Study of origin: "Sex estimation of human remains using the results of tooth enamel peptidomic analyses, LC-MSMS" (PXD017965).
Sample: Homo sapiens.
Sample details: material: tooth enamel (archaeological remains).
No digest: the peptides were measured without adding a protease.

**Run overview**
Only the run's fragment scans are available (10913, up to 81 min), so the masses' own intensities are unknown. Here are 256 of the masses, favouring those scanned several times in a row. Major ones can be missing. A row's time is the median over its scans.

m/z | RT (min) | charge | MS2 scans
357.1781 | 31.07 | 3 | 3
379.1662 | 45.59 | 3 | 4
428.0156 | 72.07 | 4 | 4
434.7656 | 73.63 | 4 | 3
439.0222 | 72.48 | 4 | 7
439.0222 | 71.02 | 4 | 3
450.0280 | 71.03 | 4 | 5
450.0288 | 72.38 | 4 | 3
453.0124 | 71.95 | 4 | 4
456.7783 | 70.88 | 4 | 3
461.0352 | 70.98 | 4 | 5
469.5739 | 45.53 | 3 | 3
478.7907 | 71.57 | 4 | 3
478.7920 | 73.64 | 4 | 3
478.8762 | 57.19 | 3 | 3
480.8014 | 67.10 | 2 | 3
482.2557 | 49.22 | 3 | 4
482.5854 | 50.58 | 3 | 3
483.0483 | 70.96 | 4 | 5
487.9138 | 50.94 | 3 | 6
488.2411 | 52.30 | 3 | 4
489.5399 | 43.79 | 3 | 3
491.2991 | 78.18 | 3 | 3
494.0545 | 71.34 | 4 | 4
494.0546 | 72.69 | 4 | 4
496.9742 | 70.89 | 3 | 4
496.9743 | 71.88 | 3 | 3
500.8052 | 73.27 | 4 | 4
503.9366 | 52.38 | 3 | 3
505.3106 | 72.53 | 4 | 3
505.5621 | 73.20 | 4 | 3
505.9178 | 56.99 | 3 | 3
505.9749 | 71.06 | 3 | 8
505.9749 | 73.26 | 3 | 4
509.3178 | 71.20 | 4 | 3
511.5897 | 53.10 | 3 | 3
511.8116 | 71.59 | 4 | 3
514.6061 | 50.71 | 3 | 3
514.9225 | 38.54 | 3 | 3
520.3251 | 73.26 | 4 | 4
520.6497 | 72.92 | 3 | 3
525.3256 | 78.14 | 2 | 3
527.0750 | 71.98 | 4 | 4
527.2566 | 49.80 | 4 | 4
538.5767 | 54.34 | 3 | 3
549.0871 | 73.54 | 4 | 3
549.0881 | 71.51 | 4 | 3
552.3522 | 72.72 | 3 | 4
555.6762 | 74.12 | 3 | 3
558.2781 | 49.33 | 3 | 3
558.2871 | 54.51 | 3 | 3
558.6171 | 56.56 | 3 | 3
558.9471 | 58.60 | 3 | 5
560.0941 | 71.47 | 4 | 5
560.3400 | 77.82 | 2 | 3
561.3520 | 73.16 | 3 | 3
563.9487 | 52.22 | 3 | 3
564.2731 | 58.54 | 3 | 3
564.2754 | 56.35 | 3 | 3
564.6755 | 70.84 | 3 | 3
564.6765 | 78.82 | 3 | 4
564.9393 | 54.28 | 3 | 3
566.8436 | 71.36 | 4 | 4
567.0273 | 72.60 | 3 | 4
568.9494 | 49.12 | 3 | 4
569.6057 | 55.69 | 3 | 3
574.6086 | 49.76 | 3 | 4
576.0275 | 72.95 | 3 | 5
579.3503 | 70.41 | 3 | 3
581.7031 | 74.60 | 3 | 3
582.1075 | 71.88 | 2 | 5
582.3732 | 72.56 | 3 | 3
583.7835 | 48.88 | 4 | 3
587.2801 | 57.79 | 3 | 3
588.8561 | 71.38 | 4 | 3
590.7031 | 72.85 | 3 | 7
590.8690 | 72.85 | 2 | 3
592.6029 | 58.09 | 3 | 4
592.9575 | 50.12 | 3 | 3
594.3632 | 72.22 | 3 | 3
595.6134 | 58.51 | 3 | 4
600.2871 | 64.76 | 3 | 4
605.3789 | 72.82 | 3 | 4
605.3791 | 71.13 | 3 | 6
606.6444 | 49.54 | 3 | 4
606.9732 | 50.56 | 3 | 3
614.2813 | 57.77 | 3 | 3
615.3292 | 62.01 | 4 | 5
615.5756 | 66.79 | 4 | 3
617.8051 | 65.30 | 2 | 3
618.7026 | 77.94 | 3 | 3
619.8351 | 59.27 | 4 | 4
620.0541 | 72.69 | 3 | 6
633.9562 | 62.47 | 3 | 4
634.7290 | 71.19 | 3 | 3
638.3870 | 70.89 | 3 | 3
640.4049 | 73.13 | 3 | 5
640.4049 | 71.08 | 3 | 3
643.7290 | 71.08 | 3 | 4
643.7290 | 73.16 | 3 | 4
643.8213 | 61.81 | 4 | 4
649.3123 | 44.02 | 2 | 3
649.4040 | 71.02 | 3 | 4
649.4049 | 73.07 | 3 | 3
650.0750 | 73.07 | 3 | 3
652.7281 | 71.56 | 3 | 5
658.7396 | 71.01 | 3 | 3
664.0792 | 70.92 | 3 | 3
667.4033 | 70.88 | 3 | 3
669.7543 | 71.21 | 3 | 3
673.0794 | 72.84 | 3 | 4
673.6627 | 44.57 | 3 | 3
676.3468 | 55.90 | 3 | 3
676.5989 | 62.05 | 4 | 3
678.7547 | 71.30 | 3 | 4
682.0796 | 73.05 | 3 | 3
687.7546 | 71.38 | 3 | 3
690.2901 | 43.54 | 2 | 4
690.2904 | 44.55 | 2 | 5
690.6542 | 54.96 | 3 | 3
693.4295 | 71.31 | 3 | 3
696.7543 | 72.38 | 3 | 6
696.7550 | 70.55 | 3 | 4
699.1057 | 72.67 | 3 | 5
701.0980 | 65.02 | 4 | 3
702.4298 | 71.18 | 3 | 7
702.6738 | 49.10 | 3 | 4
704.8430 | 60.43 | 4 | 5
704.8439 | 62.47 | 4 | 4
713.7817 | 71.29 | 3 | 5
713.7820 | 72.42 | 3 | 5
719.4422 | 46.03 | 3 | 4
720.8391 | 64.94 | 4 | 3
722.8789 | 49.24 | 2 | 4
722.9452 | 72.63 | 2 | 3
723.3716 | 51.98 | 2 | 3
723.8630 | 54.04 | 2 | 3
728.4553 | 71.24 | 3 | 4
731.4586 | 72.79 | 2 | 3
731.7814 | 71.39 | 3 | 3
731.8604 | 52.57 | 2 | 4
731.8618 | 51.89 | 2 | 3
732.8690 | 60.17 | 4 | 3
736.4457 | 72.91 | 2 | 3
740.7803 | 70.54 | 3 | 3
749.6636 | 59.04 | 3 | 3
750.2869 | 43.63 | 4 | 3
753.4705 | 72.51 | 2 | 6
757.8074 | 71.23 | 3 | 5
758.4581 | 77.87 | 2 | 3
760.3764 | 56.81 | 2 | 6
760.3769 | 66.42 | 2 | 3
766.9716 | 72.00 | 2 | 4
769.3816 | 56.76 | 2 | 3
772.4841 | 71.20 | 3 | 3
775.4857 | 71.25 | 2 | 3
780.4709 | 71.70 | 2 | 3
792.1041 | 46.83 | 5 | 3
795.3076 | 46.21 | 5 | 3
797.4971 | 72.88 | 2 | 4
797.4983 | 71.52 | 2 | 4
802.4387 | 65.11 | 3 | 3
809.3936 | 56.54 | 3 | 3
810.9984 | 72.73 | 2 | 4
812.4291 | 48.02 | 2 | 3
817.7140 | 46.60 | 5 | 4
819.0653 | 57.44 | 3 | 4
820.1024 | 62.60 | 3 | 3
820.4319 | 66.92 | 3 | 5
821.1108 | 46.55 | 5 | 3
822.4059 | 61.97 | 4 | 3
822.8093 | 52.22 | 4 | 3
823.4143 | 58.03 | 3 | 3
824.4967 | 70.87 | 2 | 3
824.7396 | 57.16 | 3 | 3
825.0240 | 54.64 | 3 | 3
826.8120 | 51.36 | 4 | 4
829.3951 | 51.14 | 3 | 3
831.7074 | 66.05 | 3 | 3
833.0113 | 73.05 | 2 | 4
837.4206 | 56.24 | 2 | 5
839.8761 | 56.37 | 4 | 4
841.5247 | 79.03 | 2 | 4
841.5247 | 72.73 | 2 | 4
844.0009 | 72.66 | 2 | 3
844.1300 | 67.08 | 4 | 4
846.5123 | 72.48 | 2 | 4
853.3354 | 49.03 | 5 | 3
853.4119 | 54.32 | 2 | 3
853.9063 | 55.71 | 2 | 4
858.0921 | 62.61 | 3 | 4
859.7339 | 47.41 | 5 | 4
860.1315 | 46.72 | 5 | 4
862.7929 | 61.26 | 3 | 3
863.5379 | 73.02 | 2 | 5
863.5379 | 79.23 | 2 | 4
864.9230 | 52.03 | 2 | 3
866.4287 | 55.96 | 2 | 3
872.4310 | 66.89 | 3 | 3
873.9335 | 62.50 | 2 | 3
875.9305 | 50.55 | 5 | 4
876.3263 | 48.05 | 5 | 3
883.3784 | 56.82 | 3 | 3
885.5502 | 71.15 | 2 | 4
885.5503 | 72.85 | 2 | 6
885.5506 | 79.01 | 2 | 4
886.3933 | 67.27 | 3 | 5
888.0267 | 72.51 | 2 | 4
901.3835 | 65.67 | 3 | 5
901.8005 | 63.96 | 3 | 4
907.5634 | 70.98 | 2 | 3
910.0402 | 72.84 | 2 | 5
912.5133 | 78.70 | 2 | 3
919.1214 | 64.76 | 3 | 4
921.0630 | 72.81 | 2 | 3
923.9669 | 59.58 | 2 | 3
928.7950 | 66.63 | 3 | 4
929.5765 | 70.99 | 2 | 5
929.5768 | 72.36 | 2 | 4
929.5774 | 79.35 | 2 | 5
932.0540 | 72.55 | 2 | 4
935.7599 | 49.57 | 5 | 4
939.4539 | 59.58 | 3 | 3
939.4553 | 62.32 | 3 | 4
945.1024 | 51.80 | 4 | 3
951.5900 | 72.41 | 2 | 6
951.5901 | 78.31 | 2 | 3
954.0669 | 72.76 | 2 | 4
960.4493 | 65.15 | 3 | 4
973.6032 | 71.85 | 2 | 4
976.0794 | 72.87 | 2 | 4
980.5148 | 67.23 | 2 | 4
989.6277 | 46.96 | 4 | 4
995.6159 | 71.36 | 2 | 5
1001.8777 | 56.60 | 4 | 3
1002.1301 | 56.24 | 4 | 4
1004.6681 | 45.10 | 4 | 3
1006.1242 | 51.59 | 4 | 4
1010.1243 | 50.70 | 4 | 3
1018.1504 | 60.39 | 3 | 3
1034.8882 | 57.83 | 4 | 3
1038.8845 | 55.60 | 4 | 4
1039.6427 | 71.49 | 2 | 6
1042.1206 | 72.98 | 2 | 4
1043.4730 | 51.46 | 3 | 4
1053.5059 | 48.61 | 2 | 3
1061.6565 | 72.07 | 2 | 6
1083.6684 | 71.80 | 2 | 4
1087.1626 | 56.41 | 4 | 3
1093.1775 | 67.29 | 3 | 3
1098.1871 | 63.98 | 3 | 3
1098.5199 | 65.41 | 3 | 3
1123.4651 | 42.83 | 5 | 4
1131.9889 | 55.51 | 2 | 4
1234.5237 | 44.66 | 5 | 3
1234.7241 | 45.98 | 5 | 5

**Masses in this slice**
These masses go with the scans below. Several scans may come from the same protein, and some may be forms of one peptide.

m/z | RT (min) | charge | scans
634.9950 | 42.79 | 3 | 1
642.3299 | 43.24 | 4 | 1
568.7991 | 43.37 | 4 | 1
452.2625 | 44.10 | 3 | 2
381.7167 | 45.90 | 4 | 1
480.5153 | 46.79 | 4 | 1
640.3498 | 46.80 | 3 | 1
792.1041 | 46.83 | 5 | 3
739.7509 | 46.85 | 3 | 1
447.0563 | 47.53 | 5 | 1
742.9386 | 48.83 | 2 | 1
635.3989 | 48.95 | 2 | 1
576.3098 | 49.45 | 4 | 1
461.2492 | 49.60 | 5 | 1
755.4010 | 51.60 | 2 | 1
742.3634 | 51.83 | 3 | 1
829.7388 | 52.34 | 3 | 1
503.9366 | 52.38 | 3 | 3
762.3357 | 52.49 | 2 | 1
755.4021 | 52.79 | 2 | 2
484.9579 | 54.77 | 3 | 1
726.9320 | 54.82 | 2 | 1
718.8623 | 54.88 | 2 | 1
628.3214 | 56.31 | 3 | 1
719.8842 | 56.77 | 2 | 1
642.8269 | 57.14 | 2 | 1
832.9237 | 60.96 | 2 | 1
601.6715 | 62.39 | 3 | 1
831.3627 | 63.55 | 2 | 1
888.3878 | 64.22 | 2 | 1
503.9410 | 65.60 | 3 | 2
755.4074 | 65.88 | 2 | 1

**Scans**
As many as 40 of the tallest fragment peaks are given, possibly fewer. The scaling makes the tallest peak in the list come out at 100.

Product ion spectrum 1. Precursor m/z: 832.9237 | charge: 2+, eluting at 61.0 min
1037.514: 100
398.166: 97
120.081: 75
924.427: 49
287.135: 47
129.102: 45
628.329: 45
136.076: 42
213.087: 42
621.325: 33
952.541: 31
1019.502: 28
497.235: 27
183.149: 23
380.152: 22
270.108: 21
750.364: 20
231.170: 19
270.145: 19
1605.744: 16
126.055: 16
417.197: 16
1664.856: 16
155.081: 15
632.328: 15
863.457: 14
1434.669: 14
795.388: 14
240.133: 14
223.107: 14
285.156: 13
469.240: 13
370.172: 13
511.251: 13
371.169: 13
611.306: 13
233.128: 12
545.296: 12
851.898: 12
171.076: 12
Rank 1: SSLEKSYELPDGQVI 0.99
Peak identities: immonium Y = 136.076; y2+ = 231.170; int. PDG = 270.108; b3-H2O+ = 270.145; int. GQV = 285.156; int. PDGQ = 398.166; b4+ = 417.197; int. PDGQV = 497.235; b5+ = 545.296; y6-NH3+ = 611.306; y6+ = 628.329; b6+ = 632.328; b7+ = 795.388; b8+ = 924.427; b9-H2O+ = 1019.502; b9+ = 1037.514; b13+ = 1434.669

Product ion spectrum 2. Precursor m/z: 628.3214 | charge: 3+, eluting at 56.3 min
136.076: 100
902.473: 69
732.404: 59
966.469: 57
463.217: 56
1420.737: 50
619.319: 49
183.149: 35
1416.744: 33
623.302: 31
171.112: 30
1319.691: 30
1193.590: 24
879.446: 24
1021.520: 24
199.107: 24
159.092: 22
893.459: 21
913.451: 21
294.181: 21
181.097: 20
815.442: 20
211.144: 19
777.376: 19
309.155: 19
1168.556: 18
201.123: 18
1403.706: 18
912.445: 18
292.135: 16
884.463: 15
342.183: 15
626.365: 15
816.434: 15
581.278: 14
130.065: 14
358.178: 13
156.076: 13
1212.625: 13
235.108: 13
Rank 1: TPLKWYQSM(ox)IRPPYS 0.99
Peak identities: immonium Y = 136.076; immonium W = 159.092; a2+ = 171.112; b2-H2O+ = 181.097; int. PL-CO = 183.149; b2+ = 199.107; int. PL = 211.144; b3-H2O+ = 294.181; int. PPY = 358.178; y4+ = 463.217; y5+ = 619.319; b5+ = 626.365; y6+ = 732.404; y12-H2O++ = 777.376; y7-CH4SO+ = 815.442; int. PLKWYQ = 816.434; y7+ = 879.446; y8-CH4SO+ = 902.473; y8+ = 966.469; y10-CH4SO+ = 1193.590; b11-NH3+ = 1403.706; b11+ = 1420.737

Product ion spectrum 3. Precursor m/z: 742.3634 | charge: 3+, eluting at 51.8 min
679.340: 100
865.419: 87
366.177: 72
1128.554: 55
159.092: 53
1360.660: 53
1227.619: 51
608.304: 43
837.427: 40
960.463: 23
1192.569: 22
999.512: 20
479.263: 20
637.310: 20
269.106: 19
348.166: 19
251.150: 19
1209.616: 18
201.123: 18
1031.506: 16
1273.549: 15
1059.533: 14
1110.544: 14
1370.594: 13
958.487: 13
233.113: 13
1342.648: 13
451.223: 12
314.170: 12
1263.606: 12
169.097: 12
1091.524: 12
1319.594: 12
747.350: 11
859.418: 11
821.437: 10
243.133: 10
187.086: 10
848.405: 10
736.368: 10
Rank 1: DLHLEAWPATDKTKQEEVD 0.99
Peak identities: immonium W = 159.092; int. PA = 169.097; a2+ = 201.123; y2+ = 233.113; int. LE = 243.133; int. LH = 251.150; int. LEA = 314.170; b3-H2O+ = 348.166; b3+ = 366.177; b4+ = 479.263; b5+ = 608.304; b6+ = 679.340; y6+ = 747.350; a7+ = 837.427; y7+ = 848.405; b7+ = 865.419; y8-H2O+ = 958.487; y9+ = 1091.524; y10+ = 1192.569; y11+ = 1263.606; y12-H2O+ = 1342.648; y12+ = 1360.660

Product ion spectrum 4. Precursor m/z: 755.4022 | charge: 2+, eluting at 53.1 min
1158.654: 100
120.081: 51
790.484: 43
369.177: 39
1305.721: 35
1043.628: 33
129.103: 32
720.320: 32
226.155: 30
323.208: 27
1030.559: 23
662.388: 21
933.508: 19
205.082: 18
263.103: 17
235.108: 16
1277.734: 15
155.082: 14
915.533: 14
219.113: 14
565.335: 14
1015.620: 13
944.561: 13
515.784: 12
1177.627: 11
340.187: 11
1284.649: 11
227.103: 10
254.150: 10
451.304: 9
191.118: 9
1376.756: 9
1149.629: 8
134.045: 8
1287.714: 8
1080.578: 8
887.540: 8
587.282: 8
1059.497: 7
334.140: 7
Rank 1: KPPKPELPGVDFAD 0.99
Peak identities: immonium F = 120.081; y1+ = 134.045; int. PG = 155.082; int. FA-CO = 191.118; y2+ = 205.082; int. FA = 219.113; b2+ = 226.155; int. PE = 227.103; int. DF-CO = 235.108; int. PGV = 254.150; int. DF = 263.103; b3+ = 323.208; y3-H2O+ = 334.140; int. PEL = 340.187; int. PGVD = 369.177; b4+ = 451.304; int. PKPEL = 565.335; int. PGVDFA = 587.282; int. PPKPEL = 662.388; y7+ = 720.320; b7+ = 790.484; b8+ = 887.540; b9+ = 944.561; b10+ = 1043.628; y10+ = 1059.497; b11+ = 1158.654; a12+ = 1277.734; y12+ = 1284.649; b12-H2O+ = 1287.714; b12+ = 1305.721; b13+ = 1376.756

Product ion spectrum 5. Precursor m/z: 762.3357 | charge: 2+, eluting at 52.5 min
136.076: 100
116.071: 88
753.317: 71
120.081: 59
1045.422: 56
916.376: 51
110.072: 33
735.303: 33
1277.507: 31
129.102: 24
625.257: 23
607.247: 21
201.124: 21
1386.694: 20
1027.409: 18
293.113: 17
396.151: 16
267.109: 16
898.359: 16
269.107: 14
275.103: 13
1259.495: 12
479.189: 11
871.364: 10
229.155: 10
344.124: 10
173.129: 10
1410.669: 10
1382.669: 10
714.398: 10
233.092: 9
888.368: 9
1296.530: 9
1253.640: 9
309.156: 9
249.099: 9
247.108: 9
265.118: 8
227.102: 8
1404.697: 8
Rank 1: EHETQQYEYSLP 0.99
Peak identities: immonium H = 110.072; y1+ = 116.071; immonium Y = 136.076; int. SL-CO = 173.129; int. SL = 201.124; y2+ = 229.155; b2-H2O+ = 249.099; int. YE-CO = 265.118; b2+ = 267.109; int. YE-H2O = 275.103; int. YE = 293.113; b3+ = 396.151; b4-H2O+ = 479.189; b5-H2O+ = 607.247; b5+ = 625.257; b6-H2O+ = 735.303; b6+ = 753.317; b7+ = 916.376; b8-H2O+ = 1027.409; b8+ = 1045.422; b10-H2O+ = 1277.507

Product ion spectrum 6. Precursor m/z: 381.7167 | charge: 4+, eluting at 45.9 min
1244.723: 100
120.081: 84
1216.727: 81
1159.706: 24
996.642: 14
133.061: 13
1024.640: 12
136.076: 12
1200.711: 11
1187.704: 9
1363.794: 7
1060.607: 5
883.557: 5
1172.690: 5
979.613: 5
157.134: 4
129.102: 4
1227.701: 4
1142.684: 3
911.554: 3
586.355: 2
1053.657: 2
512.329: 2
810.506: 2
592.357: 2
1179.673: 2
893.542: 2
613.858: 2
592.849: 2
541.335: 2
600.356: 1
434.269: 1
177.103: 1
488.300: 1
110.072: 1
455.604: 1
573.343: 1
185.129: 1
Rank 1: ALKRQGRTLYGFGG 0.99
Peak identities: immonium F = 120.081; y2+ = 133.061; immonium Y = 136.076; a2+ = 157.134; b2+ = 185.129; b11-H2O++ = 613.858; b7+ = 810.506; a8+ = 883.557; b8-H2O+ = 893.542; b8+ = 911.554; a9+ = 996.642; b9+ = 1024.640; a10+ = 1159.706; b10+ = 1187.704; a11+ = 1216.727; b11-NH3+ = 1227.701; b11+ = 1244.723

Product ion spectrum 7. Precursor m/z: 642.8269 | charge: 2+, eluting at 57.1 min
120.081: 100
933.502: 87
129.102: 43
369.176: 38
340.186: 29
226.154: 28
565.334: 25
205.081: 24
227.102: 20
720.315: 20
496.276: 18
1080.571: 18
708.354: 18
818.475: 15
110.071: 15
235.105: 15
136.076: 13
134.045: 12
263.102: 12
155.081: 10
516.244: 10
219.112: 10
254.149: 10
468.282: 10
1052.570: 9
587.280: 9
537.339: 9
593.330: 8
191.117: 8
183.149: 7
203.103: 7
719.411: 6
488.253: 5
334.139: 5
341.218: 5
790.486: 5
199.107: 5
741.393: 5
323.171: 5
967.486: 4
Compared with scan 4, the neutral mass is about 225.15 Da lighter. Recurring here: scan 4's y1+, y2+ and y7+. Moved by the same mass: scan 4's b4+ to 226.154 (b2+ here), b7+ to 565.334 (b5+ here), b9+ to 719.411 (b7+ here), b10+ to 818.475 (b8+ here), b11+ to 933.502 (b9+ here).
Rank 1: PKPELPGVDFAD 0.99
Peak identities: immonium F = 120.081; y1+ = 134.045; int. PG = 155.081; int. FA-CO = 191.117; int. PE-CO = 199.107; y2+ = 205.081; int. FA = 219.112; b2+ = 226.154; int. PE = 227.102; int. DF-CO = 235.105; int. PGV = 254.149; int. DF = 263.102; y3-H2O+ = 334.139; int. PEL = 340.186; int. PGVD = 369.176; int. KPEL = 468.282; int. PGVDF = 516.244; a5+ = 537.339; b5+ = 565.334; int. PGVDFA = 587.280; int. PELPGV = 593.330; b7+ = 719.411; y7+ = 720.315; a8+ = 790.486; b8+ = 818.475; b9+ = 933.502; a10+ = 1052.570; b10+ = 1080.571

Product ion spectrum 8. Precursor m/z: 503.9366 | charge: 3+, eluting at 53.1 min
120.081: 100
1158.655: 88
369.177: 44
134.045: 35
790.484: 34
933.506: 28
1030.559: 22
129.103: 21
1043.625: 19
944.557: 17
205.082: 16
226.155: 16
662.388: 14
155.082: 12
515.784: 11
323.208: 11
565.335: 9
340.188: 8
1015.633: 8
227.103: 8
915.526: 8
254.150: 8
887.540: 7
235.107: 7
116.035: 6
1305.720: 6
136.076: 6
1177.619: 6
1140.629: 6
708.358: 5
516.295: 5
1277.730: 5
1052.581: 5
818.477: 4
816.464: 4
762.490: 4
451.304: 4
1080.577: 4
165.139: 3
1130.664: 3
Same neutral mass as scan 4, at another charge and at about the same time. The peaks in common include that scan's b7+, b8+, b9+, b10+, b11+, b12+, y1+ and y2+.
Rank 1: KPPKPELPGVDFAD 0.99
Peak identities: y1-H2O+ = 116.035; immonium F = 120.081; y1+ = 134.045; int. PG = 155.082; y2+ = 205.082; b2+ = 226.155; int. PE = 227.103; int. PGV = 254.150; b3+ = 323.208; int. PEL = 340.188; int. PGVD = 369.177; b4+ = 451.304; int. PKPEL = 565.335; int. PPKPEL = 662.388; a7+ = 762.490; b7+ = 790.484; b8+ = 887.540; b9+ = 944.557; a10+ = 1015.633; b10+ = 1043.625; a11+ = 1130.664; b11+ = 1158.655; a12+ = 1277.730; b12+ = 1305.720

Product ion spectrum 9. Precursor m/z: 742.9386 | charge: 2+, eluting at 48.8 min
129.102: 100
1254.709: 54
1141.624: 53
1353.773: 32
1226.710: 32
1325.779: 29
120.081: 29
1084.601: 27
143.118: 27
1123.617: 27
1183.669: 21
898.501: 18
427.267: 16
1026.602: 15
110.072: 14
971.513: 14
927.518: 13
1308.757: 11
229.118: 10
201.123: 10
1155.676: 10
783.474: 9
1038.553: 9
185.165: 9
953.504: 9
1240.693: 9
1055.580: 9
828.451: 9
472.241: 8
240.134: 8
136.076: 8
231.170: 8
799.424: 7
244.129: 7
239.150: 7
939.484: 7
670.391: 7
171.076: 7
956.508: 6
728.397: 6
Rank 1: GIKQKDIDKDLVI 0.99
Peak identities: a2+ = 143.118; y2+ = 231.170; b4+ = 427.267; int. KDID = 472.241; b6+ = 670.391; b7+ = 783.474; b8+ = 898.501; b9+ = 1026.602; b10-H2O+ = 1123.617; b10+ = 1141.624; a11+ = 1226.710; b11+ = 1254.709; a12+ = 1325.779; b12+ = 1353.773

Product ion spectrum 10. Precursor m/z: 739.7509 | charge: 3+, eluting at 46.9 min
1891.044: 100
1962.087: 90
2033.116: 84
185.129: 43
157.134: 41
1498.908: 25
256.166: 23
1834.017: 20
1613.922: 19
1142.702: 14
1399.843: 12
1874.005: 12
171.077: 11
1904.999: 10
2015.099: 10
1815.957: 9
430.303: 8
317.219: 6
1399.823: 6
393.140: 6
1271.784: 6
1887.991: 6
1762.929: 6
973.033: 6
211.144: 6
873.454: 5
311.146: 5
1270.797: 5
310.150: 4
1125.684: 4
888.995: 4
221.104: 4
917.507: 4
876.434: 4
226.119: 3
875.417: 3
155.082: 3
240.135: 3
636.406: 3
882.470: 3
Rank 1: ALAAGGYDVEKNNSRIKLGLK 0.99
Peak identities: a2+ = 157.134; b2+ = 185.129; b3+ = 256.166; y3+ = 317.219; int. GGYD = 393.140; y4+ = 430.303; y15++ = 888.995; y16++ = 917.507; y18-NH3++ = 973.033; y10-NH3+ = 1125.684; y10+ = 1142.702; y11+ = 1270.797; y12+ = 1399.843; y13+ = 1498.908; y14+ = 1613.922; y16+ = 1834.017; y17-NH3+ = 1874.005; y17+ = 1891.044; y18+ = 1962.087; y19-H2O+ = 2015.099; y19+ = 2033.116

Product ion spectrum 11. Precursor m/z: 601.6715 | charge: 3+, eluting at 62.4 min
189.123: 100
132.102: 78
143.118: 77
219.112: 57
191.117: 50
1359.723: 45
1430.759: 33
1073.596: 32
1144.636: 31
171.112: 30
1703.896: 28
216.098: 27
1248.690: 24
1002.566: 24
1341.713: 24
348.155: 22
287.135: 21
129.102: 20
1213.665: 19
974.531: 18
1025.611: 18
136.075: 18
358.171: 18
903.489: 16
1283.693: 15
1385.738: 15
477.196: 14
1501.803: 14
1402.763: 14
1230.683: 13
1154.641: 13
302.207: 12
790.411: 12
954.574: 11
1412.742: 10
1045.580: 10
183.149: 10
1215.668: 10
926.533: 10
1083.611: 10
Rank 1: FAEEGKKLVAASQAALGL 0.99
Peak identities: y1+ = 132.102; y2-H2O+ = 171.112; y2+ = 189.123; a2+ = 191.117; int. SQ = 216.098; b2+ = 219.112; int. ASQ = 287.135; y3+ = 302.207; b3+ = 348.155; int. AASQ = 358.171; b4+ = 477.196; b7+ = 790.411; b8+ = 903.489; b9+ = 1002.566; b10+ = 1073.596; b11+ = 1144.636; b12-H2O+ = 1213.665; b13-H2O+ = 1341.713; b13+ = 1359.723; a14+ = 1402.763; b14-H2O+ = 1412.742; b14+ = 1430.759; b15+ = 1501.803

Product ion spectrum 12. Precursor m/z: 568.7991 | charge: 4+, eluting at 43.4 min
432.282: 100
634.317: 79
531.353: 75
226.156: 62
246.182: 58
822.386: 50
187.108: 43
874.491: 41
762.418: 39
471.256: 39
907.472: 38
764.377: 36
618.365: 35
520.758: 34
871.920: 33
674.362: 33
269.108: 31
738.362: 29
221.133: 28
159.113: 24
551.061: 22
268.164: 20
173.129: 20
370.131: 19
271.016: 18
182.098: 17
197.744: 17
Rank 1: SGPKTYKYDTEKEDVVSVVK 0.99
Peak identities: int. VS-CO = 159.113; y3++ = 173.129; int. VS = 187.108; int. PK = 226.156; y2+ = 246.182; y4+ = 432.282; b5+ = 471.256; b9++ = 520.758; y5+ = 531.353; int. PKTYK = 618.365; b6+ = 634.317; y12++ = 674.362; b7+ = 762.418; b13++ = 764.377; y8+ = 874.491; b8-H2O+ = 907.472

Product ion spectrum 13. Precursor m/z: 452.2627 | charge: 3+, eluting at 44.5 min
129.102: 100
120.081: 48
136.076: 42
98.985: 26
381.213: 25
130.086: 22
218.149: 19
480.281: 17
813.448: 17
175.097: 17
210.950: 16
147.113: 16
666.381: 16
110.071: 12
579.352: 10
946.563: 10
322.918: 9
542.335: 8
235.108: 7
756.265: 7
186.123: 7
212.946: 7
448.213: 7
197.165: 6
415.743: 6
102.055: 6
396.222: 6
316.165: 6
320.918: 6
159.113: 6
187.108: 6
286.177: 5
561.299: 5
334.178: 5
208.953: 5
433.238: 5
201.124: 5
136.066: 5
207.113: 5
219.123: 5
Rank 1: KLDGKFSVVYAK 0.99
Peak identities: immonium F = 120.081; y1-H2O+ = 129.102; y1-NH3+ = 130.086; immonium Y = 136.076; y1+ = 147.113; int. SV-CO = 159.113; int. GK = 186.123; int. SV = 187.108; y2-NH3+ = 201.124; int. FS-CO = 207.113; y2+ = 218.149; int. FS = 235.108; int. SVV = 286.177; int. FSV-H2O = 316.165; int. FSV = 334.178; y3+ = 381.213; b4-H2O+ = 396.222; y4+ = 480.281; b5+ = 542.335; y5+ = 579.352; y6+ = 666.381; y7+ = 813.448

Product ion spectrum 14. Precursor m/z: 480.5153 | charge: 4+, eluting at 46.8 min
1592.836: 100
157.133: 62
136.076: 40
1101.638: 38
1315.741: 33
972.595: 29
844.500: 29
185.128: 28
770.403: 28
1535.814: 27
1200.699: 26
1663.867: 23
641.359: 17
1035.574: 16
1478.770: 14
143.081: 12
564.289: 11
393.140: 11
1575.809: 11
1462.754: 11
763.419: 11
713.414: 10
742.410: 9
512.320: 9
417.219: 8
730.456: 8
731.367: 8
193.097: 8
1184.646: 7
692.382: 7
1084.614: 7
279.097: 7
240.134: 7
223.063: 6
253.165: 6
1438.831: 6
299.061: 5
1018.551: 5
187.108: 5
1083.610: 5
Compared with scan 10, this peptide measures about 298.20 Da lighter. Recurring here: scan 10's b2+. Moved by the same mass: that scan's y10+ to 844.500 (y7+ here), y11+ to 972.595 (y8+ here), y12+ to 1101.638 (y9+ here), y13+ to 1200.699 (y10+ here), y14+ to 1315.741 (y11+ here).
Rank 1: ALAAGGYDVEKNNSRIKL 0.99
Peak identities: immonium Y = 136.076; int. AA = 143.081; a2+ = 157.133; b2+ = 185.128; int. YD = 279.097; int. GGYD = 393.140; y6+ = 730.456; y7+ = 844.500; y8+ = 972.595; y9-NH3+ = 1084.614; y9+ = 1101.638; y10+ = 1200.699; y11+ = 1315.741; y13+ = 1535.814; y14-NH3+ = 1575.809; y14+ = 1592.836; y15+ = 1663.867

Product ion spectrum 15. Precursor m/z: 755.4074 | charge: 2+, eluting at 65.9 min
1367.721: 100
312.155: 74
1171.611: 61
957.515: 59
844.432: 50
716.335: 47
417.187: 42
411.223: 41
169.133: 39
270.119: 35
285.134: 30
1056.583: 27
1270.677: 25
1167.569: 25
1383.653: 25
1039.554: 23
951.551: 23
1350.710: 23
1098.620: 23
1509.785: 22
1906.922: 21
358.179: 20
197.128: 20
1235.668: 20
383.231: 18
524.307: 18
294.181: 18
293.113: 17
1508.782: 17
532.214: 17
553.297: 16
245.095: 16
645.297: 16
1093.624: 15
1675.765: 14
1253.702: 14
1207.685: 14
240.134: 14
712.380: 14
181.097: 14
Rank 1: AAPVDVLKALDFHN 0.99
Peak identities: int. PV-CO = 169.133; int. PV = 197.128; b3+ = 240.134; y2+ = 270.119; int. FH = 285.134; int. PVD = 312.155; int. PVDV = 411.223; y3+ = 417.187; int. PVDVL = 524.307; y4+ = 532.214; b6+ = 553.297; y5+ = 645.297; y6+ = 716.335; y7+ = 844.432; y8+ = 957.515; y9-NH3+ = 1039.554; y9+ = 1056.583; b11+ = 1093.624; y10+ = 1171.611; y11+ = 1270.677; y12-NH3+ = 1350.710; y12+ = 1367.721

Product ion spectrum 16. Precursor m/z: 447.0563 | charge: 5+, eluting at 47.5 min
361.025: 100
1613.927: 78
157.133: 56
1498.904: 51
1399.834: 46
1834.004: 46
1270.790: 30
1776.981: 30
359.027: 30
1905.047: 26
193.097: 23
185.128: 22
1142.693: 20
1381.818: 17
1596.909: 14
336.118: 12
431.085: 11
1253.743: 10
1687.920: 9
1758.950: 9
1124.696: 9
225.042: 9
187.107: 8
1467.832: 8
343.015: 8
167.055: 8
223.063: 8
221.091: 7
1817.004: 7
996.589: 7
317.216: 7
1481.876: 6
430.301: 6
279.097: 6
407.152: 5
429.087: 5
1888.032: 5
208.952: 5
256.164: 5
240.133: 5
Rank 1: ALAAAGYDVEKNNSRIKLGLK 0.50; else ALAAAGYDVEKNNSRIKLGIK 0.50
I/L variants: identical fragment masses.
Peak identities (first sequence): a2+ = 157.133; b2+ = 185.128; int. GY-CO = 193.097; int. GY = 221.091; b3+ = 256.164; int. YD = 279.097; y3+ = 317.216; int. GYD = 336.118; int. AGYD = 407.152; y4+ = 430.301; y10+ = 1142.693; y11+ = 1270.790; y12-H2O+ = 1381.818; y12+ = 1399.834; y13-NH3+ = 1481.876; y13+ = 1498.904; y14-NH3+ = 1596.909; y14+ = 1613.927; y15+ = 1776.981; y16+ = 1834.004; y17-NH3+ = 1888.032; y17+ = 1905.047

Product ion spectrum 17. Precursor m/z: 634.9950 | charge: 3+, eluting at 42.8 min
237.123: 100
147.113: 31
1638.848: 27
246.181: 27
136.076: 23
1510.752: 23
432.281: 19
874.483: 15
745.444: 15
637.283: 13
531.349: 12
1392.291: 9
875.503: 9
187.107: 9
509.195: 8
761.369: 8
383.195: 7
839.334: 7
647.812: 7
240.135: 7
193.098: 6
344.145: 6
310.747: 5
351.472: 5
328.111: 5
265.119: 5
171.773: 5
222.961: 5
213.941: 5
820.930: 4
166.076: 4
Compared with scan 12, this peptide measures about 369.20 Da lighter. Shared peaks include scan 12's y2+, y4+, y5+ and y8+. Shifted by that mass: that scan's b6+ to 265.119 (b2+ here).
Rank 1: TYKYDTEKEDVVSVVK 0.99
Peak identities: immonium Y = 136.076; y1+ = 147.113; int. VS = 187.107; a2+ = 237.123; y2+ = 246.181; b2+ = 265.119; int. EDV = 344.145; y4+ = 432.281; y5+ = 531.349; b10++ = 637.283; y7+ = 745.444; y8+ = 874.483; y13+ = 1510.752; y14+ = 1638.848

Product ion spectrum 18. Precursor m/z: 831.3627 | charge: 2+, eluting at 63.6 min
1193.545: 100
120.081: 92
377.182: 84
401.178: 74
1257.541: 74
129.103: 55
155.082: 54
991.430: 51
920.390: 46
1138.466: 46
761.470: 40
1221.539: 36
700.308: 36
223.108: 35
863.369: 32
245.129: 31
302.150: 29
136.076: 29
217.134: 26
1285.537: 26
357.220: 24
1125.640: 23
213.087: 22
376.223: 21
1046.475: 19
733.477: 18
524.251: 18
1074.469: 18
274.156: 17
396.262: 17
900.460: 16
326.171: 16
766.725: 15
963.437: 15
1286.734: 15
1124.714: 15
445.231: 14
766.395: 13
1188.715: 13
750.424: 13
Rank 1: REDPMAYGAM(ox)FPGFG 0.99
Peak identities: immonium F = 120.081; immonium Y = 136.076; int. PG = 155.082; int. DP = 213.087; int. FP-CO = 217.134; y2+ = 223.108; int. FP = 245.129; int. FPG = 302.150; y4+ = 377.182; b3+ = 401.178; y5+ = 524.251; b6+ = 700.308; b7+ = 863.369; b8+ = 920.390; a9+ = 963.437; b9+ = 991.430; b10-CH4SO+ = 1074.469; b10+ = 1138.466; b11-CH4SO+ = 1221.539; a11+ = 1257.541; b11+ = 1285.537

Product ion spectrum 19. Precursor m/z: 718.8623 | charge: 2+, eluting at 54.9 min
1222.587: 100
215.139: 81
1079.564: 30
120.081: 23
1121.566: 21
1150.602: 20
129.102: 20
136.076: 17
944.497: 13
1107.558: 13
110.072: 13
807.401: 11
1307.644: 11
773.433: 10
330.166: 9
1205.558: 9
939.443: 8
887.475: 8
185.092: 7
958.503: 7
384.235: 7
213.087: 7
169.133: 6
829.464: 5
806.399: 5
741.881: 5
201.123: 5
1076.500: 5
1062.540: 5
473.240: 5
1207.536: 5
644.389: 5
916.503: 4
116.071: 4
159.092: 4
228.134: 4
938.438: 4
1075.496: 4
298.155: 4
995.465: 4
Rank 1: VQRIFENGYDPV 0.99
Peak identities: immonium F = 120.081; immonium Y = 136.076; int. DP-CO = 185.092; int. DP = 213.087; y2+ = 215.139; b2+ = 228.134; y3+ = 330.166; b3+ = 384.235; b5+ = 644.389; b6+ = 773.433; b7+ = 887.475; a8+ = 916.503; b8+ = 944.497; a9+ = 1079.564; b9+ = 1107.558; b10-NH3+ = 1205.558; b10+ = 1222.587

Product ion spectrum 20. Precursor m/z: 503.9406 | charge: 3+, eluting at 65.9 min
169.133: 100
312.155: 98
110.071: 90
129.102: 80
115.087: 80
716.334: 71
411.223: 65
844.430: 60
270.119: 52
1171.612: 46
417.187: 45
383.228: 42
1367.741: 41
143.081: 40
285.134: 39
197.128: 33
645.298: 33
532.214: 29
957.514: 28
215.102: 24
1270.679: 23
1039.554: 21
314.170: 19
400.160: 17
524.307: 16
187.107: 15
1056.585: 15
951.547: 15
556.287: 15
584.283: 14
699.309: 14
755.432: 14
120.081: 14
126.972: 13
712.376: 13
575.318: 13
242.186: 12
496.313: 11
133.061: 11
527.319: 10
The same neutral mass as scan 15, in a different charge state and at about the same time. Recurring here: that scan's y5+, y6+, y7+, y8+, y9+, y10+, y11+ and y12+.
Rank 1: AAPVDVLKALDFHN 0.99
Peak identities: immonium H = 110.071; a2+ = 115.087; immonium F = 120.081; y1+ = 133.061; b2+ = 143.081; int. PV-CO = 169.133; int. VD-CO = 187.107; int. PV = 197.128; int. VD = 215.102; int. LK = 242.186; y2+ = 270.119; int. FH = 285.134; int. PVD = 312.155; int. VDV = 314.170; y3-NH3+ = 400.160; int. PVDV = 411.223; y3+ = 417.187; int. PVDVL = 524.307; y4+ = 532.214; y5+ = 645.298; y6-NH3+ = 699.309; y6+ = 716.334; y7+ = 844.430; y8+ = 957.514; y9-NH3+ = 1039.554; y9+ = 1056.585; y10+ = 1171.612; y11+ = 1270.679; y12+ = 1367.741

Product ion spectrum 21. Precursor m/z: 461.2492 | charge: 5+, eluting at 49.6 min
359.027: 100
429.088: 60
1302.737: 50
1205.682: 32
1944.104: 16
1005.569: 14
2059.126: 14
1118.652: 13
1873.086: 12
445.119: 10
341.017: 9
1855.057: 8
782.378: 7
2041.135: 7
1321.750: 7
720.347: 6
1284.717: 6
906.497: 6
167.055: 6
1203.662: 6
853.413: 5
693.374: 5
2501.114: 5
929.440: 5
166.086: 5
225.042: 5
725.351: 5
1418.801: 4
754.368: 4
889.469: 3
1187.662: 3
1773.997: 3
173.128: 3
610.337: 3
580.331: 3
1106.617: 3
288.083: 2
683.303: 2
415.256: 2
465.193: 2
Rank 1: AGDDAPRAVFPSIVGRPRHQGV 0.99
Peak identities: int. GDD = 288.083; b7+ = 683.303; y6+ = 693.374; b9+ = 853.413; y8-NH3+ = 889.469; y8+ = 906.497; y9+ = 1005.569; y10+ = 1118.652; y11-H2O+ = 1187.662; y11+ = 1205.682; y12-H2O+ = 1284.717; y12+ = 1302.737; y17-H2O+ = 1855.057; y18+ = 1944.104; y19+ = 2059.126

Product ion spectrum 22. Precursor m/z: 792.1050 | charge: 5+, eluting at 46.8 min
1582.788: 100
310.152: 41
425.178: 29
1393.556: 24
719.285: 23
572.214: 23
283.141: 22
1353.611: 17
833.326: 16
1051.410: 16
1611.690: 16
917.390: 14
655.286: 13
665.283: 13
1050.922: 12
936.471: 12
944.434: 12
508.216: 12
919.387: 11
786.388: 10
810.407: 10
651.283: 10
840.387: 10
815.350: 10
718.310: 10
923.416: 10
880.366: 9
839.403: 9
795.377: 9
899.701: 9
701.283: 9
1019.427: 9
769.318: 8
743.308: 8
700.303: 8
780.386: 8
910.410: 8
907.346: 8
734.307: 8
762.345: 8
Rank 1: no confident match

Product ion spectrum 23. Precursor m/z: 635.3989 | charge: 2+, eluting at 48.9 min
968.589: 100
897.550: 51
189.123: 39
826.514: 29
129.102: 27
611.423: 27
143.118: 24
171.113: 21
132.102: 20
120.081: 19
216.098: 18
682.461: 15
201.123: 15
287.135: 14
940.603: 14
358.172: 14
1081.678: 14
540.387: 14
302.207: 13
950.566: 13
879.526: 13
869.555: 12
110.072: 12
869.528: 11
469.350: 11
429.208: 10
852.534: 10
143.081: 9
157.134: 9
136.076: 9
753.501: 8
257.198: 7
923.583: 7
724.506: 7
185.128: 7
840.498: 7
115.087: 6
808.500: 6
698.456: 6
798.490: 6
Against scan 11, this peptide measures about 533.21 Da lighter. Shared peaks include scan 11's y1+, y2+ and y3+. Moved by the same mass: that scan's b7+ to 257.198 (b2+ here), b9+ to 469.350 (b4+ here), b10+ to 540.387 (b5+ here), b11+ to 611.423 (b6+ here), b13+ to 826.514 (b8+ here).
Rank 1: KKLVAASQAALGL 0.99
Peak identities: int. AA-CO = 115.087; y1+ = 132.102; int. AA = 143.081; int. AL-CO = 157.134; y2-H2O+ = 171.113; int. AL = 185.128; y2+ = 189.123; int. SQ = 216.098; b2+ = 257.198; int. ASQ = 287.135; y3+ = 302.207; int. AASQ = 358.172; b4+ = 469.350; b5+ = 540.387; b6+ = 611.423; b7+ = 698.456; b8-H2O+ = 808.500; b8+ = 826.514; a9+ = 869.555; b9+ = 897.550; b10+ = 968.589; b11+ = 1081.678

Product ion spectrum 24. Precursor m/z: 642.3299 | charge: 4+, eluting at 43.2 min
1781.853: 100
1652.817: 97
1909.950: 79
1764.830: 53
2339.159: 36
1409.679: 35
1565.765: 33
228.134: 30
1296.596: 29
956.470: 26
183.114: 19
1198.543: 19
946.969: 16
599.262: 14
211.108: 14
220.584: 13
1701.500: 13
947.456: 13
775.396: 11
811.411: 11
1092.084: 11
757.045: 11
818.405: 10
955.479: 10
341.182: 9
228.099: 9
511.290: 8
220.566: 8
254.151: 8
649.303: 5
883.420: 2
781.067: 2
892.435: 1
Rank 1: LNASGTIKESGVLVHEGDRGRQEN 0.90
Peak identities: b2-NH3+ = 211.108; b2+ = 228.134; y10++ = 599.262; y23+++ = 818.405; y17-NH3++ = 946.969; y17++ = 955.479; y11+ = 1296.596; y12+ = 1409.679; y14+ = 1565.765; y15+ = 1652.817; y16-NH3+ = 1764.830; y16+ = 1781.853; y17+ = 1909.950; y22+ = 2339.159

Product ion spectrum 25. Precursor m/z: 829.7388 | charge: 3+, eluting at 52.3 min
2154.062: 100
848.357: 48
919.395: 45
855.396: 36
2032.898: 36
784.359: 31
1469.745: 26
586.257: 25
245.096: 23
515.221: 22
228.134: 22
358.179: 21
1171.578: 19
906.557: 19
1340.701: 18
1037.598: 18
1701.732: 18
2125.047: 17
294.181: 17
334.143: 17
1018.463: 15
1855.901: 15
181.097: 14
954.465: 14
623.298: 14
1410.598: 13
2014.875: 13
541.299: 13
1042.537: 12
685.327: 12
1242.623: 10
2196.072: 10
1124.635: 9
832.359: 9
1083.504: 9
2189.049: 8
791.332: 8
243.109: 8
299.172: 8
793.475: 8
Rank 1: LNAPARLGIMSSEEVAGGREDPM(ox)A 0.99
Peak identities: b2+ = 228.134; int. PM(ox) = 245.096; b3+ = 299.172; y3+ = 334.143; y8-CH4SO+ = 784.359; y7+ = 791.332; b8+ = 793.475; y8+ = 848.357; y9-CH4SO+ = 855.396; b9+ = 906.557; y9+ = 919.395; y10-CH4SO+ = 954.465; y10+ = 1018.463; b10+ = 1037.598; y11-CH4SO+ = 1083.504; b11+ = 1124.635; b13+ = 1340.701; b14+ = 1469.745; y21-CH4SO+ = 2125.047; b21+ = 2154.062; y21+ = 2189.049; y22-CH4SO+ = 2196.072

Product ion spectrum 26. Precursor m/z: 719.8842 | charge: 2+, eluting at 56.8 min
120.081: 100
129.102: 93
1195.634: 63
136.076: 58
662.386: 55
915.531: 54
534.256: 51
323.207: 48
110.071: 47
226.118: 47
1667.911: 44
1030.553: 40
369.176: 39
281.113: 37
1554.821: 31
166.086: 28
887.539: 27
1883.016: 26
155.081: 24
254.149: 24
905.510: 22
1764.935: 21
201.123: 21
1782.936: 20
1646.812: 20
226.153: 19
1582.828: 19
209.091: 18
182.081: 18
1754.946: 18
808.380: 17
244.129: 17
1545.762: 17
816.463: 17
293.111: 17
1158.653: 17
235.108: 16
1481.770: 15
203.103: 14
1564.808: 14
Rank 1: DKPPKPELPGVDF 0.85
Peak identities: immonium F = 120.081; y1+ = 166.086; b2-H2O+ = 226.118; b2+ = 244.129; int. PGV = 254.149; y2+ = 281.113; int. KPP = 323.207; int. PGVD = 369.176; y5+ = 534.256; int. PPKPEL = 662.386; b8+ = 905.510; b11+ = 1158.653; y11+ = 1195.634

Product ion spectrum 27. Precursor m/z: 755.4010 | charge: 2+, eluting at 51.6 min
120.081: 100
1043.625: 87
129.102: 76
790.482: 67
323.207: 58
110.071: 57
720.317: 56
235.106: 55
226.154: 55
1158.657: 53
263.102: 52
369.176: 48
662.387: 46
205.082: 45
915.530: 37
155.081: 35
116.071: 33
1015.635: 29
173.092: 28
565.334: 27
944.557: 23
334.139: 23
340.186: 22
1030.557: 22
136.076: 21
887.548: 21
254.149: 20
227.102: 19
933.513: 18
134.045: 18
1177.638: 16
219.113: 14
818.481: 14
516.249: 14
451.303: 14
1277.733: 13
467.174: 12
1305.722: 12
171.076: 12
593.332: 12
The same neutral mass as scan 8, at another charge. Shared peaks include that scan's b4+, b7+, b9+, b10+, b11+, b12+, y1+ and y2+.
Rank 1: KPPKPELPGVDFAD 0.99
Peak identities: immonium F = 120.081; y1+ = 134.045; int. PG = 155.081; y2+ = 205.082; int. FA = 219.113; b2+ = 226.154; int. PE = 227.102; int. DF-CO = 235.106; int. PGV = 254.149; int. DF = 263.102; b3+ = 323.207; y3-H2O+ = 334.139; int. PEL = 340.186; int. PGVD = 369.176; b4+ = 451.303; y4+ = 467.174; int. PGVDF = 516.249; int. PKPEL = 565.334; int. PELPGV = 593.332; int. PPKPEL = 662.387; y7+ = 720.317; b7+ = 790.482; b9+ = 944.557; a10+ = 1015.635; b10+ = 1043.625; b11+ = 1158.657; a12+ = 1277.733; b12+ = 1305.722

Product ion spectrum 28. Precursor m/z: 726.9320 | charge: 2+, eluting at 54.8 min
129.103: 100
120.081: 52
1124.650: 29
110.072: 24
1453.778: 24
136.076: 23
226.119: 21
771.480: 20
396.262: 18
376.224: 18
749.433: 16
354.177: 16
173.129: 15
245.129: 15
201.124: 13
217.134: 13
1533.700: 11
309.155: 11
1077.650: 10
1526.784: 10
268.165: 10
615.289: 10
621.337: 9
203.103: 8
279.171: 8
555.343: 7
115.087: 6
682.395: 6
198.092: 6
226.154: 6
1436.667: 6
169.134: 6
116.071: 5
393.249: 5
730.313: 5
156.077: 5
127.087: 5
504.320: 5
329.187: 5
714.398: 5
Rank 1: SLKPQQPGLKPFL 0.99
Peak identities: immonium F = 120.081; a2+ = 173.129; b2+ = 201.124; int. PGL = 268.165; y2+ = 279.171; int. PQQ = 354.177; y3+ = 376.224; int. PGLK = 396.262; y4+ = 504.320; int. PQQPGL = 621.337; b6+ = 682.395; y7+ = 771.480; b10+ = 1077.650; y10+ = 1124.650

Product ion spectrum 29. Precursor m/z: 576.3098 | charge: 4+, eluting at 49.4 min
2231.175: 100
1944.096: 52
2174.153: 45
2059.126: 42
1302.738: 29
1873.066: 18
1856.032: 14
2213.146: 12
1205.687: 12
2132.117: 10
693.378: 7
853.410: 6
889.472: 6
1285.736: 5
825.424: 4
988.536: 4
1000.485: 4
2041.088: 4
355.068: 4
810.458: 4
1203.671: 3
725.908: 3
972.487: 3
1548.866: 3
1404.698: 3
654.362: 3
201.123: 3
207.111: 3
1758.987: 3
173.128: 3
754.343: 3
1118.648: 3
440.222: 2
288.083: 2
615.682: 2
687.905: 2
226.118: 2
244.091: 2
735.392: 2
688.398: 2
The same neutral mass as scan 21, in a different charge state and at about the same time. Shared peaks include scan 21's b9+, y6+, y10+, y11+, y12+, y18+ and y19+.
Rank 1: AGDDAPRAVFPSIVGRPRHQGV 0.99
Peak identities: int. SI-CO = 173.128; int. SI = 201.123; b3+ = 244.091; int. GDD = 288.083; y4+ = 440.222; y6+ = 693.378; b8+ = 754.343; y15++ = 810.458; a9+ = 825.424; b9+ = 853.410; y8-NH3+ = 889.472; a10+ = 972.487; y9-NH3+ = 988.536; b10+ = 1000.485; y10+ = 1118.648; y11+ = 1205.687; y12+ = 1302.738; y14+ = 1548.866; y16-NH3+ = 1758.987; y17-NH3+ = 1856.032; y17+ = 1873.066; y18+ = 1944.096; y19-H2O+ = 2041.088; y19+ = 2059.126; y20+ = 2174.153; y21-H2O+ = 2213.146; y21+ = 2231.175

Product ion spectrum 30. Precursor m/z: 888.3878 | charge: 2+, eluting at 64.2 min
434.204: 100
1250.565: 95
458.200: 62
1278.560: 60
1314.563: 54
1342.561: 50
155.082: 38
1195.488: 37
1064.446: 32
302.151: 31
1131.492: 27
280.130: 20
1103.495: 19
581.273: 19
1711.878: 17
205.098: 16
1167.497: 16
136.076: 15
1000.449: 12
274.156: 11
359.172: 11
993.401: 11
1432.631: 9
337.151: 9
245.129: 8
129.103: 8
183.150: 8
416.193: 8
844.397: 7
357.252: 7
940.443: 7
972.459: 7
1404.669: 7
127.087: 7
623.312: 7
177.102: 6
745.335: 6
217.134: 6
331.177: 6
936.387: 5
Rank 1: GREDPM(ox)AYGAMFPGFGG 0.90
Peak identities: int. PG-CO = 127.087; immonium Y = 136.076; int. PG = 155.082; int. GF-CO = 177.102; int. GF = 205.098; int. FP-CO = 217.134; int. FP = 245.129; y3+ = 280.130; int. FPG = 302.151; y4+ = 337.151; int. PGFG = 359.172; y5+ = 434.204; b4+ = 458.200; y6+ = 581.273; b8+ = 936.387; b10-CH4SO+ = 1000.449; b10+ = 1064.446; b11-CH4SO+ = 1131.492; a11+ = 1167.497; b11+ = 1195.488; b12-CH4SO+ = 1278.560; a12+ = 1314.563; b12+ = 1342.561; b14-CH4SO+ = 1432.631

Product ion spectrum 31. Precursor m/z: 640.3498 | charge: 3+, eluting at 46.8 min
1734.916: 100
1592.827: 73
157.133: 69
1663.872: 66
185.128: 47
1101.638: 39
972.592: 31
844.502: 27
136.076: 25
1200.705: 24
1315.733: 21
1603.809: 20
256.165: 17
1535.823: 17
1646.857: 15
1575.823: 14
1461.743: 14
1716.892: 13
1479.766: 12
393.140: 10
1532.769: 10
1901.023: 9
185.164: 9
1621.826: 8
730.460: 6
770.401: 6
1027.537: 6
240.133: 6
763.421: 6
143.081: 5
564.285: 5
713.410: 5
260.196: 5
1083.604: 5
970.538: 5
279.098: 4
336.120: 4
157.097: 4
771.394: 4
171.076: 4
The same neutral mass as scan 14, at another charge and at about the same time. Shared peaks include that scan's y7+, y8+, y9+, y10+, y11+, y13+, y14+ and y15+.
Rank 1: ALAAGGYDVEKNNSRIKL 0.99
Peak identities: immonium Y = 136.076; int. AA = 143.081; a2+ = 157.133; b2+ = 185.128; b3+ = 256.165; y2+ = 260.196; int. YD = 279.098; int. GYD = 336.120; int. GGYD = 393.140; y6+ = 730.460; y7+ = 844.502; y8+ = 972.592; y9+ = 1101.638; y10+ = 1200.705; y11+ = 1315.733; y13+ = 1535.823; y14-NH3+ = 1575.823; y14+ = 1592.827; y15-NH3+ = 1646.857; y15+ = 1663.872; y16-H2O+ = 1716.892; y16+ = 1734.916

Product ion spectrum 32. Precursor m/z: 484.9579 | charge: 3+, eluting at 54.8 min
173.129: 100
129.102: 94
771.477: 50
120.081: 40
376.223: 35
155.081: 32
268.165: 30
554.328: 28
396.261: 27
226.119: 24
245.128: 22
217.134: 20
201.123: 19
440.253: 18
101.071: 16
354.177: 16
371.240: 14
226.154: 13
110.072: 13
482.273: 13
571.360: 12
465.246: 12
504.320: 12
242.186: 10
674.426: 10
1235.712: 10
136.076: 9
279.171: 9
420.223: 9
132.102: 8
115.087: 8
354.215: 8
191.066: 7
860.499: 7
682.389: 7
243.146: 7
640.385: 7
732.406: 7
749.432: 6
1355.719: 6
The same neutral mass as scan 28, at another charge and at about the same time. Shared peaks include that scan's b2+, b6+, y2+, y3+, y4+ and y7+.
Rank 1: SLKPQQPGLKPFL 0.99
Peak identities: immonium Q = 101.071; immonium F = 120.081; y1+ = 132.102; int. PG = 155.081; a2+ = 173.129; b2+ = 201.123; int. PF-CO = 217.134; int. PQ = 226.119; int. KP = 226.154; int. LK = 242.186; int. PF = 245.128; int. PGL = 268.165; y2+ = 279.171; int. PQQ = 354.177; int. KPQ = 354.215; y3+ = 376.223; int. PGLK = 396.261; int. KPQQ = 482.273; y4+ = 504.320; b5+ = 554.328; int. PGLKPF = 640.385; y6+ = 674.426; b6+ = 682.389; y7+ = 771.477; y11-NH3+ = 1235.712

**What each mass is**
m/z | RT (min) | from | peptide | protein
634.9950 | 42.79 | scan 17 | TYKYDTEKEDVVSVVK | MMP20
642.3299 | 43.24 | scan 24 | LNASGTIKESGVLVHEGDRGRQEN | DSPP
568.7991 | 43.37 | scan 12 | SGPKTYKYDTEKEDVVSVVK | MMP20
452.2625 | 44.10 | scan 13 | KLDGKFSVVYAK | AHSG
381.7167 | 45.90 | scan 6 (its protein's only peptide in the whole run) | ALKRQGRTLYGFGG | H4C1 (rests on one peptide)
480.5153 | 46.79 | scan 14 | ALAAGGYDVEKNNSRIKL | H1-5
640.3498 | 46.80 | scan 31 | ALAAGGYDVEKNNSRIKL | H1-5
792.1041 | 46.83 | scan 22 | unknown | -
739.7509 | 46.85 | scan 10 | ALAAGGYDVEKNNSRIKLGLK | H1-5
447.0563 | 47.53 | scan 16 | ALAAAGYDVEKNNSRIKLGLK (I or L uncertain) | H1-4 (or a close relative)
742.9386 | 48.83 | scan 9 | GIKQKDIDKDLVI | SPARC
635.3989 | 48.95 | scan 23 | KKLVAASQAALGL | ALB
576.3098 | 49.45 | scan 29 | AGDDAPRAVFPSIVGRPRHQGV | ACTG1 (or a close relative)
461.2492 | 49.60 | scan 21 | AGDDAPRAVFPSIVGRPRHQGV | ACTG1 (or a close relative)
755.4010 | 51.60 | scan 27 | KPPKPELPGVDFAD | AMBN
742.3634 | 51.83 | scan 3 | DLHLEAWPATDKTKQEEVD | AMELY
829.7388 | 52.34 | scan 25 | LNAPARLGIMSSEEVAGGREDPM(ox)A | AMBN
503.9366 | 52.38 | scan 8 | KPPKPELPGVDFAD | AMBN
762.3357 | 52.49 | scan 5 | EHETQQYEYSLP | AMBN
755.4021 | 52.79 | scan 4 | KPPKPELPGVDFAD | AMBN
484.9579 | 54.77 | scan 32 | SLKPQQPGLKPFL | AMBN
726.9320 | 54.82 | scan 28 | SLKPQQPGLKPFL | AMBN
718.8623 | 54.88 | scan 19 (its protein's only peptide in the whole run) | VQRIFENGYDPV | ELANE (rests on one peptide)
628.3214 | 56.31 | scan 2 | TPLKWYQSM(ox)IRPPYS | AMELY
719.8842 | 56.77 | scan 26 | DKPPKPELPGVDF | AMBN
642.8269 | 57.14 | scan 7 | PKPELPGVDFAD | AMBN
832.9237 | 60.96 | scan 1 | SSLEKSYELPDGQVI | ACTG1 (or a close relative)
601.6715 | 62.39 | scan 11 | FAEEGKKLVAASQAALGL | ALB
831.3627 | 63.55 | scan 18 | REDPMAYGAM(ox)FPGFG | AMBN
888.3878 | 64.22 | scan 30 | GREDPM(ox)AYGAMFPGFGG | AMBN
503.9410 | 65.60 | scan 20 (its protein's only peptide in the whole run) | AAPVDVLKALDFHN | COL11A1 (rests on one peptide)
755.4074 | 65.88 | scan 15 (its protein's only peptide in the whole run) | AAPVDVLKALDFHN | COL11A1 (rests on one peptide)

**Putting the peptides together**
- Scans 1, 21 and 29: 2 peptides of Actin, cytoplasmic 2 (ACTG1, P63261). These scans cover residues 22-43 and 234-248 of its 375 residues. Each could also come from a close relative.
- Scans 2 and 3: 2 peptides of Amelogenin, Y isoform (AMELY, Q99218). These scans cover residues 51-65 and 188-206 of its 206 residues.
- Scans 4, 5, 7, 8, 18, 25, 26, 27, 28, 30 and 32: 8 peptides of Ameloblastin (AMBN, Q9NP70). These scans cover residues 93-104, 115-127, 171-185 and 251-284 of its 447 residues.
- Scans 10, 14 and 31: 2 peptides of Histone H1.5 (H1-5, P16401). These scans cover residues 68-88 of its 226 residues.
- Scans 11 and 23: 2 peptides of Albumin (ALB, P02768). These scans cover residues 592-609 of its 609 residues.
- Scans 12 and 17: 2 peptides of Matrix metalloproteinase-20 (MMP20, O60882). These scans cover residues 457-476 of its 483 residues.